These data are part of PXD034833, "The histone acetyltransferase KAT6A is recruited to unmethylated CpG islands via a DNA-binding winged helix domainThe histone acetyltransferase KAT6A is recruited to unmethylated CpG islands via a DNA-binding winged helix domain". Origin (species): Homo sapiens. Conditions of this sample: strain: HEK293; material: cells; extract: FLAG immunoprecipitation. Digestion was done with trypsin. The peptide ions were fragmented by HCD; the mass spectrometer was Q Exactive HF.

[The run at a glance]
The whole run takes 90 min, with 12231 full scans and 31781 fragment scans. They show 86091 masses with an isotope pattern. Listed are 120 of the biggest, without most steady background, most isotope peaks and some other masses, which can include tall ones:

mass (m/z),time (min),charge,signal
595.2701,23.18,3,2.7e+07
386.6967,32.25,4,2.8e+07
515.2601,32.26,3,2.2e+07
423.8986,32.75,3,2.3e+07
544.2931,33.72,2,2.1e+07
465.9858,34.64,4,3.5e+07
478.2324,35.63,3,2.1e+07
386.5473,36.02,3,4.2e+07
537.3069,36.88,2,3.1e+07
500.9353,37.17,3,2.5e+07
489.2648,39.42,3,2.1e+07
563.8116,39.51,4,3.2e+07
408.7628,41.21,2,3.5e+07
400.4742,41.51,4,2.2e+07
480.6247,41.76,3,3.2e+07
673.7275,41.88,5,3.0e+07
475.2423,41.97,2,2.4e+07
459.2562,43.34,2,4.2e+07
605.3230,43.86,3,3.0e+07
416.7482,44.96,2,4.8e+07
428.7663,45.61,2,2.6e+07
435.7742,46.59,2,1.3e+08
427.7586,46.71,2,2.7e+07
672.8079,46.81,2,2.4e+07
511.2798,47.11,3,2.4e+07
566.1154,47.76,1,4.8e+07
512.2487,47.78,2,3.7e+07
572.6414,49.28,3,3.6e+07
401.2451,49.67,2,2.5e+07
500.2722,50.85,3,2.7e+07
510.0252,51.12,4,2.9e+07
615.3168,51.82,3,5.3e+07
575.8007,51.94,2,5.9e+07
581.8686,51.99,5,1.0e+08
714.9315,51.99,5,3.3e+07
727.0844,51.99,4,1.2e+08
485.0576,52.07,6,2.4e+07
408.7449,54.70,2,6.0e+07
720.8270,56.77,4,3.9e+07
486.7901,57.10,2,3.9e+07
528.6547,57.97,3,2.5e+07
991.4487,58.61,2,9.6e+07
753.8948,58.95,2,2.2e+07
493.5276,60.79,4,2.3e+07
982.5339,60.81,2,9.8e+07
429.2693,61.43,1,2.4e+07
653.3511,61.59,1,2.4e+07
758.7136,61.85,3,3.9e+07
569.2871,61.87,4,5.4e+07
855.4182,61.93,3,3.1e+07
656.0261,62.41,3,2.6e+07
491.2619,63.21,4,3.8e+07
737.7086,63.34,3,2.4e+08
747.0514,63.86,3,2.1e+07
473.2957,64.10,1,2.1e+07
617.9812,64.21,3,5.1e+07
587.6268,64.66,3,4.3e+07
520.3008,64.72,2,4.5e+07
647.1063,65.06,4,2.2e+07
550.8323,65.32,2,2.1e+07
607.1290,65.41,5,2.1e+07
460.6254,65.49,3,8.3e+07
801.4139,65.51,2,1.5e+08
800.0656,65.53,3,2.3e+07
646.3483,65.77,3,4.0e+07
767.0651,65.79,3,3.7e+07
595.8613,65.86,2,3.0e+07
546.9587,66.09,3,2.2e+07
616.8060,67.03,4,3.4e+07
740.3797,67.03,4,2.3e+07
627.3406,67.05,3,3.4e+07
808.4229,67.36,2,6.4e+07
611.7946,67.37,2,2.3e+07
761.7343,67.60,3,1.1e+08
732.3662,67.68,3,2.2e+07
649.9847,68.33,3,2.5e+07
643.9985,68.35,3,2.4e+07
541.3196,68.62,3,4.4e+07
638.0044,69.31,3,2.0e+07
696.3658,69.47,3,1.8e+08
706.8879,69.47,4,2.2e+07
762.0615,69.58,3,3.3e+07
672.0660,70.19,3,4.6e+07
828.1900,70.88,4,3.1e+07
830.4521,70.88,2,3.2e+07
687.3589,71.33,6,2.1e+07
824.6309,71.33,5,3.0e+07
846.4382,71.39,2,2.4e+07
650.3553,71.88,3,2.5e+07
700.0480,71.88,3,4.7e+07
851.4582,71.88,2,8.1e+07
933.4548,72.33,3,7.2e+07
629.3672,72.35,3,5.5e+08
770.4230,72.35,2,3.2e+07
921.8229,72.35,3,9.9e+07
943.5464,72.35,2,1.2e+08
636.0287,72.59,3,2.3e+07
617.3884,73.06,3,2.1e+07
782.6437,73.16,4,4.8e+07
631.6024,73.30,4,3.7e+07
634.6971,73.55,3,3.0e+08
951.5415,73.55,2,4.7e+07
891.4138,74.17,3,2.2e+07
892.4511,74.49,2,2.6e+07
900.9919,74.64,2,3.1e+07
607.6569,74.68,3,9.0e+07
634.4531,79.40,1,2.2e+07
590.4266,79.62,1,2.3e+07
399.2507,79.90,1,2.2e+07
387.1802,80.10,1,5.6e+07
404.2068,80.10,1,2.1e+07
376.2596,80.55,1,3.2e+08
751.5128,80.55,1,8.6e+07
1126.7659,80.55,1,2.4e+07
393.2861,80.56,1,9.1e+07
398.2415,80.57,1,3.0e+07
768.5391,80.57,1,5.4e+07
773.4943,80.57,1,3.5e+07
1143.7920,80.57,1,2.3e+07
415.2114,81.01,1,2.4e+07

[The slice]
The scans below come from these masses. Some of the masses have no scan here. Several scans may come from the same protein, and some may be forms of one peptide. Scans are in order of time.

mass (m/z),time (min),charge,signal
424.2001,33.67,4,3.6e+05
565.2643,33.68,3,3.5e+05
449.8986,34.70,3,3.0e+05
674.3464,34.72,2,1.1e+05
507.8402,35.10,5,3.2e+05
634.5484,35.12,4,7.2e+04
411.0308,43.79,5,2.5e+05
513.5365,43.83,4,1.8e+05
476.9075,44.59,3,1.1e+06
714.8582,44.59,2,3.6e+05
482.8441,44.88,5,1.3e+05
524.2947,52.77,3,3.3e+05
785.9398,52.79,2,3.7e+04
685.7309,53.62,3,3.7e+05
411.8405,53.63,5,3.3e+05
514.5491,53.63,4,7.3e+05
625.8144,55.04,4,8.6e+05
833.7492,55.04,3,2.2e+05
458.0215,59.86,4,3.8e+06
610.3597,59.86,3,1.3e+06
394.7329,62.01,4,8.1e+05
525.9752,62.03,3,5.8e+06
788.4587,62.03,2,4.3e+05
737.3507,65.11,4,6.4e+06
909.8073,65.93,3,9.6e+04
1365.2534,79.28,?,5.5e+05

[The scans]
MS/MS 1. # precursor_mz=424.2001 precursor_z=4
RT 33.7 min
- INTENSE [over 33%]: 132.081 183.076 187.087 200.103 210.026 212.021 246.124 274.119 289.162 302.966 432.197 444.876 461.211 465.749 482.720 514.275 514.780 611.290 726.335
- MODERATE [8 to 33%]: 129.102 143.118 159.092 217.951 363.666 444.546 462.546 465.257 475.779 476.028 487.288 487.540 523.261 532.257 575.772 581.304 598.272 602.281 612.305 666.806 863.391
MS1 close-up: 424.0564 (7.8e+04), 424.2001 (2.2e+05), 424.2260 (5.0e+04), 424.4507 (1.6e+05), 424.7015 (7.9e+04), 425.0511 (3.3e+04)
Proposed peptide: SWAQASVTHGAHGDGGR (confident, 99%)
Protein: Protein PRRC2A (PRRC2A, P48634)
Identified fragments: imm W 159.092; internal-AQ 200.103; a2 246.124; b2 274.119; y3 289.162; y8++ 363.666; y9++ 432.197; y5 461.211; y10++ 482.720; y11++ 532.257; y12++ 575.772; y6 598.272; y13-H2O++ 602.281; y13++ 611.290; y14-NH3++ 666.806; y8 726.335; y9 863.391

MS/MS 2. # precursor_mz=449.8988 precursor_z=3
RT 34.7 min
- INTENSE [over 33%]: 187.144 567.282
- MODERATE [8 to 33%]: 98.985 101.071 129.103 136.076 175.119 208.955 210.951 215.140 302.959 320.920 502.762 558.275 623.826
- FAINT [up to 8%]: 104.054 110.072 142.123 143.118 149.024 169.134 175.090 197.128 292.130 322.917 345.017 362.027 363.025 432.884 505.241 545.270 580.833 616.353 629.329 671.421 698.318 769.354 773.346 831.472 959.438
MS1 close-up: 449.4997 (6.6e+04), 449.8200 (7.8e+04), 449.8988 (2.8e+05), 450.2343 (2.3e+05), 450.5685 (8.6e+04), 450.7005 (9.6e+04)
Proposed peptide: TIETLRENSER (confident, 99%)
Protein: Girdin (CCDC88A, Q3V6T2)
Identified fragments: y1 175.119; a2 187.144; b2-H2O 197.128; b2 215.140; y8++ 502.762; y4 505.241; y9-H2O++ 558.275; y9++ 567.282; y10++ 623.826; y6-NH3 773.346

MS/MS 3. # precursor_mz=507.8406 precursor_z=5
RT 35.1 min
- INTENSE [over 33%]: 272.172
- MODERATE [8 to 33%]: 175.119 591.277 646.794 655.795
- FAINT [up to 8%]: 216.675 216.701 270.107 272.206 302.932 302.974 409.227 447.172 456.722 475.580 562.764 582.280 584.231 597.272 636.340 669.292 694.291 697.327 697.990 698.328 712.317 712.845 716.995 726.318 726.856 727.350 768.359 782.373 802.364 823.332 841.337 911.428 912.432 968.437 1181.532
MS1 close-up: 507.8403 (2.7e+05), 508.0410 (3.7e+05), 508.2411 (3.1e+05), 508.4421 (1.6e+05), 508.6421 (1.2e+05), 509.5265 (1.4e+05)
Proposed peptide: DGGGRGPDELEGPDSKLHHGHDPR (probable, 90%)
Protein: Protein PRRC2A (PRRC2A, P48634)
Identified fragments: y1 175.119; internal-GPD 270.107; y2 272.172; internal-HGHD 447.172; b7 597.272; b8-H2O 694.291; y19+++ 698.328; b21+++ 716.995; y13++ 726.856; y14-H2O++ 782.373; b9-H2O 823.332; b9 841.337; y16++ 912.432

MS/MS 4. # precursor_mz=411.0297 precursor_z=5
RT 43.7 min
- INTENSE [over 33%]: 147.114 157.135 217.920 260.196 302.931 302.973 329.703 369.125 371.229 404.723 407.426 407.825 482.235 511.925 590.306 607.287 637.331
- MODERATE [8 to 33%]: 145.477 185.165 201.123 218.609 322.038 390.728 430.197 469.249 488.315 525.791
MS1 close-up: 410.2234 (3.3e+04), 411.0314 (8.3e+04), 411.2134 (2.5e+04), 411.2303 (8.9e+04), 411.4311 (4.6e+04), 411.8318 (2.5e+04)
Proposed peptide: ARSDKLHELEKENLQLK (probable, 90%)
Protein: Girdin (CCDC88A, Q3V6T2)
Identified fragments: y1 147.114; y2 260.196; y3-NH3 371.229; b7++ 404.723; p-H2O^5 407.426; b4 430.197; b8++ 469.249; b9++ 525.791; b10++ 590.306

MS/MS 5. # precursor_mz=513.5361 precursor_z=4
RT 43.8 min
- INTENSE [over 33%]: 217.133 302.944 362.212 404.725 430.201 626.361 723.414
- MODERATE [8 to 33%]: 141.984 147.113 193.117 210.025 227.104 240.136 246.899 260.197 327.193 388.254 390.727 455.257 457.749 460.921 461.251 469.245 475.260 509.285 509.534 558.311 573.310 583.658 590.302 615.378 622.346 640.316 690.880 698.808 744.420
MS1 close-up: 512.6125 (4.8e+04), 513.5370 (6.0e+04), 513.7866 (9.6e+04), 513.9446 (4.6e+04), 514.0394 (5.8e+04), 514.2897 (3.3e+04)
Same neutral mass as scan 4, at another charge and at about the same time. Shared peaks include that scan's b4, b7++, b8++, b10++, y1 and y2.
Proposed peptide: ARSDKLHELEKENLQLK (confident, 99%)
Protein: Girdin (CCDC88A, Q3V6T2)
Identified fragments: y1 147.113; y2 260.197; b6-H2O++ 327.193; y3 388.254; b7++ 404.725; b4 430.201; y11+++ 460.921; y11+++ isotope 461.251; b8++ 469.245; p-NH3++++ 509.285; p-NH3++++ isotope 509.534; b10++ 590.302; y5 615.378; y10++ 622.346; y11++ 690.880; y6 744.420

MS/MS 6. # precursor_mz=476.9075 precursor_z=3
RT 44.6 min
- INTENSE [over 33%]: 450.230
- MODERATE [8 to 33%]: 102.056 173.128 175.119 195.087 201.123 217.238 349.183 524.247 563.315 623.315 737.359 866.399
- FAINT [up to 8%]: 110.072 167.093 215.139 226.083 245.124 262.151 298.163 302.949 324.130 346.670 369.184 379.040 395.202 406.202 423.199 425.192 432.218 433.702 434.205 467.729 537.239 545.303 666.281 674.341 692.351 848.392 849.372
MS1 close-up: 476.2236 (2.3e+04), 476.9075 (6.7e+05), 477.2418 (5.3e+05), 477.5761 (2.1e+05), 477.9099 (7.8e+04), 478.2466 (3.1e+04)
Proposed peptide: SLGHEVNELTSSR (confident, 99%)
Protein: Girdin (CCDC88A, Q3V6T2)
Identified fragments: imm E 102.056; imm H 110.072; internal-GH-CO 167.093; a2 173.128; y1 175.119; internal-GH 195.087; b2 201.123; internal-LT 215.139; y2-NH3 245.124; y2 262.151; internal-GHE 324.130; y3 349.183; b7++ 369.184; b4 395.202; internal-GHEV 423.199; b8-NH3++ 425.192; y4-H2O 432.218; b8++ 433.702; b8++ isotope 434.205; y4 450.230; b5 524.247; y5-H2O 545.303; y5 563.315; b6 623.315; y6-H2O 674.341; y6 692.351; b7 737.359; b8-H2O 848.392; b8-NH3 849.372; b8 866.399

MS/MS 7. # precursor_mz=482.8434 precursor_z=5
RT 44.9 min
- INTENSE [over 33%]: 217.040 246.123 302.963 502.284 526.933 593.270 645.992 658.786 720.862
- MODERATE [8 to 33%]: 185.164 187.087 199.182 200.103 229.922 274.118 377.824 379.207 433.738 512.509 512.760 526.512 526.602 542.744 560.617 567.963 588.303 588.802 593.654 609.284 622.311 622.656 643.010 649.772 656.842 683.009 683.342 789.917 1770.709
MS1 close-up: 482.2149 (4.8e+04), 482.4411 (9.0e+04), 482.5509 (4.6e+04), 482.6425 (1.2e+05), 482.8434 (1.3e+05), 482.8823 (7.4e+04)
Proposed peptide: SWAQASVTHGAHGDGGRASSLLSR selected as M+2 (probable, 90%)
Protein: Protein PRRC2A (PRRC2A, P48634)
Identified fragments: a2 246.123; b2 274.118; y10++ 502.284; y16+++ 526.602; y16+++ isotope 526.933; y12++ 588.303; y12++ isotope 588.802; y19+++ 622.311; y20+++ 645.992; y13++ 656.842; y14-H2O++ 683.342; y15++ 720.862

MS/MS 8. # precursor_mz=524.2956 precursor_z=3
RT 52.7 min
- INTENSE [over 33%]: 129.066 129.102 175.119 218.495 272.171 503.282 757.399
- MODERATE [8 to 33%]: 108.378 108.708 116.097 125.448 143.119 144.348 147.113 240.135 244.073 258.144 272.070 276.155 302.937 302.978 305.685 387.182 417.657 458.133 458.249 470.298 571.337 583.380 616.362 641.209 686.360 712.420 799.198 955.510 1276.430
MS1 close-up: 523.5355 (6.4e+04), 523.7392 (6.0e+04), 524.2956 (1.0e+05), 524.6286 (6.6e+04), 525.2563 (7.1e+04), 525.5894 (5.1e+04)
Proposed peptide: KVEILENEIVQEK (confident, 99%)
Protein: Girdin (CCDC88A, Q3V6T2)
Identified fragments: y1-H2O 129.102; y1 147.113; y2-H2O 258.144; y2 276.155; b4 470.298; y4 503.282; b5 583.380; y5 616.362; b6 712.420; b8 955.510

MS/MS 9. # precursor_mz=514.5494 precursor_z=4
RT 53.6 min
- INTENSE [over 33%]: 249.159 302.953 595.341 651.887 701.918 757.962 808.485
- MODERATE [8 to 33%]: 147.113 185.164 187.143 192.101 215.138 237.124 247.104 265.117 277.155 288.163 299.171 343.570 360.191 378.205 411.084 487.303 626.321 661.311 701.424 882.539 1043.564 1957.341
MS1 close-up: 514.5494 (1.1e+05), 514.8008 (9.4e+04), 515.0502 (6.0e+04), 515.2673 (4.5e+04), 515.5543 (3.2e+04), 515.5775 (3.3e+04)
Proposed peptide: YLYTLVITDKEKAEKLK (confident, 99%)
Protein: Large ribosomal subunit protein eL38 (RPL38, P63173)
Identified fragments: y1 147.113; internal-TL-CO 187.143; internal-TL 215.138; internal-YT-CO 237.124; a2 249.159; internal-YT 265.117; b2 277.155; internal-LYT-H2O 360.191; internal-LYT 378.205; y8++ 487.303; y10++ 595.341; y11++ 651.887; y12++ 701.424; y13++ 757.962; y14++ 808.485

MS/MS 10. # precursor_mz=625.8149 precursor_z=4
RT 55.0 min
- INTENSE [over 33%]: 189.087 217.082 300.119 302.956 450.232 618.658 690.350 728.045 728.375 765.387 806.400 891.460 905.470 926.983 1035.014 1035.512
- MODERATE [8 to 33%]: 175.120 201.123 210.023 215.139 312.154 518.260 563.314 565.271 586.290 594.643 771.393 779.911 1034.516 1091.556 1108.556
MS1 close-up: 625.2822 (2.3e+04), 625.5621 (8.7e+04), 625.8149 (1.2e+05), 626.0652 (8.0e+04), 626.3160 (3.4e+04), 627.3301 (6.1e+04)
Proposed peptide: TSELSEAPQKSLGHEVNELTSSR selected as M+1 (confident, 99%)
Protein: Girdin (CCDC88A, Q3V6T2)
Identified fragments: y1 175.120; b2 189.087; internal-LS 201.123; internal-LT 215.139; internal-SE 217.082; b3-H2O 300.119; y4 450.232; y5 563.314; y10++ 586.290; y16+++ 594.643; y19+++ 690.350; y20+++ 728.045; y20+++ isotope 728.375; y7 806.400; y16++ 891.460; y8 905.470; y17++ 926.983; y9 1034.516; y19++ 1035.014; y19++ isotope 1035.512; y20++ 1091.556

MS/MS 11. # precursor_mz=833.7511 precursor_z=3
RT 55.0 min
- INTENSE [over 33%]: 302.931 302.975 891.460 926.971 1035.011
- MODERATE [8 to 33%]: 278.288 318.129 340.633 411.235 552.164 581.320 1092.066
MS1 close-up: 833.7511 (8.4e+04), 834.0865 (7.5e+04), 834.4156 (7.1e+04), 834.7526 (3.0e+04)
Proposed peptide: TSELSEAPQKSLGHEVNELTSSR (possible, 60%) / anything else (possible, 40%)
Protein: Girdin (CCDC88A, Q3V6T2), if the peptide is right
Identified fragments: b3 318.129; y16++ 891.460; y17++ 926.971; y19++ 1035.011

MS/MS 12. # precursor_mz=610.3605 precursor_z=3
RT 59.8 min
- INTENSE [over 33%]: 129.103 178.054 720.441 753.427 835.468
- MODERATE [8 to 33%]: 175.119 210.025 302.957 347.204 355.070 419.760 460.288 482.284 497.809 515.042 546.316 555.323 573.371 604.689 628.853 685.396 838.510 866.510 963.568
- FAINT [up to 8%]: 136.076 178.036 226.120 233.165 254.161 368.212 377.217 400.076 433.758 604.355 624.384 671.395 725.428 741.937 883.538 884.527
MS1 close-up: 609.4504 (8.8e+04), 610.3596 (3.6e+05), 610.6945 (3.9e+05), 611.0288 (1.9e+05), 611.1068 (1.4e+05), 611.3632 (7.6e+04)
Proposed peptide: PRKIEEIKDFLLTAR (confident, 99%)
Protein: Large ribosomal subunit protein eL38 (RPL38, P63173)
Identified fragments: y1 175.119; b2 254.161; y3 347.204; b6-H2O++ 368.212; b6++ 377.217; b7++ 433.758; y4 460.288; y8++ 482.284; b8++ 497.809; b9-H2O++ 546.316; b9++ 555.323; y5 573.371; p-H2O+++ 604.355; p-NH3+++ 604.689; b5 624.384; b10++ 628.853; b11++ 685.396; y6 720.441; a6 725.428; b12++ 741.937; b6 753.427; y7 835.468; a7 838.510; b7 866.510; y8 963.568

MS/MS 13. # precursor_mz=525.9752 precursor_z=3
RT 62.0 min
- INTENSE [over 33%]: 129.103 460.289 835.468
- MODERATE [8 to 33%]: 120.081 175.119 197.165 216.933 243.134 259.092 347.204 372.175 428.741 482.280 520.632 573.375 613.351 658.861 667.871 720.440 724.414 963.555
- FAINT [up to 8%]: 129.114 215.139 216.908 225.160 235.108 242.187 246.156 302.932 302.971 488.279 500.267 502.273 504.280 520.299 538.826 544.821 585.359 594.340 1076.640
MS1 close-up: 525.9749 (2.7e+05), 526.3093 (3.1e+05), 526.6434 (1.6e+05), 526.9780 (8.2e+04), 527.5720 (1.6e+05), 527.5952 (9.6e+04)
Compared with scan 12, the neutral mass is about 253.16 Da lighter. The peaks in common include scan 12's y1, y3, y4, y5, y6, y7, y8 and y8++. Moved by the same mass, divided by the ion's charge: that scan's b6 to 500.267 (b4 here), b7 to 613.351 (b5 here), b9++ to 428.741 (b7++ here), b10++ to 502.273 (b8++ here).
Proposed peptide: KIEEIKDFLLTAR (confident, 99%)
Protein: Large ribosomal subunit protein eL38 (RPL38, P63173)
Identified fragments: imm F 120.081; imm R 129.114; y1 175.119; internal-LT 215.139; b2-NH3 225.160; b2 242.187; internal-IE 243.134; y2 246.156; internal-EE 259.092; y3 347.204; internal-IEE 372.175; b7++ 428.741; y4 460.289; y8++ 482.280; b4 500.267; b8++ 502.273; internal-IKDF 504.280; p-NH3+++ 520.299; p-NH3+++ isotope 520.632; y9++ 538.826; y5 573.375; a5 585.359; y10-H2O++ 594.340; b5 613.351; y11-H2O++ 658.861; y11++ 667.871; y6 720.440; y12++ 724.414; y7 835.468; y8 963.555; y9 1076.640

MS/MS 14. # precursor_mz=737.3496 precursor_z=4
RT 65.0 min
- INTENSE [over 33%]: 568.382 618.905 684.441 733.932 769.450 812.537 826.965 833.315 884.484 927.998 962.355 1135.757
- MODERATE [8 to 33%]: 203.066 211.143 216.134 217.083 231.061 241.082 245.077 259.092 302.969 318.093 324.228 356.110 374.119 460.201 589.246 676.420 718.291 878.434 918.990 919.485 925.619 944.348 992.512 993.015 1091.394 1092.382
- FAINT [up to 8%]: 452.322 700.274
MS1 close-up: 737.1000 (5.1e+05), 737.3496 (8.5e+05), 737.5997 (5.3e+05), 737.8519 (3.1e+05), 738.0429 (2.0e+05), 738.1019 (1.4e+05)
Proposed peptide: no reliable match

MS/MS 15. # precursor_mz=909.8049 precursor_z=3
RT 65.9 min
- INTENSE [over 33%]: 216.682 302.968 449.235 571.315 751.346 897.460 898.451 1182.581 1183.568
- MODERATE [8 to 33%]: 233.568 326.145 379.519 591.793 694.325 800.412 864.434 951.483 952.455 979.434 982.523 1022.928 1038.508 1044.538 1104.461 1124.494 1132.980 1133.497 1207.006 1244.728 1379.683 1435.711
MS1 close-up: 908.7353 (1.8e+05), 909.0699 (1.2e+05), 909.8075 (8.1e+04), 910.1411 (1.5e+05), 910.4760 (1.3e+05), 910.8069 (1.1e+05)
Proposed peptide: AVQGGGATPVVGAVQGPVPGMPPMTQAPR (possible, 60%) / anything else (possible, 40%)
Protein: U1 small nuclear ribonucleoprotein A (SNRPA, P09012), if the peptide is right
Identified fragments: y8++ 449.235; y11++ 591.793; y7 800.412; y8 897.460; y11 1182.581; y14 1435.711

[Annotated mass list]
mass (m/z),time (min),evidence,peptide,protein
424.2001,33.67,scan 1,SWAQASVTHGAHGDGGR,PRRC2A
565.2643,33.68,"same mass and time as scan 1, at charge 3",SWAQASVTHGAHGDGGR,PRRC2A
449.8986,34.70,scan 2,TIETLRENSER,CCDC88A
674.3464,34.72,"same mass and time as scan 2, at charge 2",TIETLRENSER,CCDC88A
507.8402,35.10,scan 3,DGGGRGPDELEGPDSKLHHGHDPR,PRRC2A
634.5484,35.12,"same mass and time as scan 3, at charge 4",DGGGRGPDELEGPDSKLHHGHDPR,PRRC2A
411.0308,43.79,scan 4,ARSDKLHELEKENLQLK,CCDC88A
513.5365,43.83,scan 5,ARSDKLHELEKENLQLK,CCDC88A
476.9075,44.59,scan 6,SLGHEVNELTSSR,CCDC88A
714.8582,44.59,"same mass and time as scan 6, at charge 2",SLGHEVNELTSSR,CCDC88A
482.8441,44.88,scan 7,SWAQASVTHGAHGDGGRASSLLSR selected as M+2,PRRC2A
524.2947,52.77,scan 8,KVEILENEIVQEK,CCDC88A
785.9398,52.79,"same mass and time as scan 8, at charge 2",KVEILENEIVQEK,CCDC88A
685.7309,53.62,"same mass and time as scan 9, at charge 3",YLYTLVITDKEKAEKLK,RPL38
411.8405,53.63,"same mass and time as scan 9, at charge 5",YLYTLVITDKEKAEKLK,RPL38
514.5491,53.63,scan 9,YLYTLVITDKEKAEKLK,RPL38
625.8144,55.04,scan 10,TSELSEAPQKSLGHEVNELTSSR selected as M+1,CCDC88A
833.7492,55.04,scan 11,TSELSEAPQKSLGHEVNELTSSR (uncertain),"CCDC88A, if the peptide is right"
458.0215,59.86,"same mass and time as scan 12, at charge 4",PRKIEEIKDFLLTAR,RPL38
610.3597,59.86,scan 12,PRKIEEIKDFLLTAR,RPL38
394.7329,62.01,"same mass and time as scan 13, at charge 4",KIEEIKDFLLTAR,RPL38
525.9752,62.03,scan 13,KIEEIKDFLLTAR,RPL38
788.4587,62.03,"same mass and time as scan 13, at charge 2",KIEEIKDFLLTAR,RPL38
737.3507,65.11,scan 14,not assigned,-
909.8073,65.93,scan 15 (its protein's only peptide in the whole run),AVQGGGATPVVGAVQGPVPGMPPMTQAPR (uncertain),"SNRPA, if the peptide is right (rests on one peptide)"
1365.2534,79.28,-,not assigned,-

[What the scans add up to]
- Scans 1, 3 and 7: 3 peptides of Protein PRRC2A (PRRC2A, P48634). These scans cover residues 141-164 and 209-232 of its 2157 residues.
- Scans 2, 4, 5, 6, 8 and 10: 5 peptides of Girdin (CCDC88A, Q3V6T2). These scans cover residues 372-388, 439-461, 506-518 and 541-551 of its 1871 residues. Scan 11 may belong here too.
- Scans 9, 12 and 13: 3 peptides of Large ribosomal subunit protein eL38 (RPL38, P63173). These scans cover residues 2-16 and 41-57 of its 70 residues.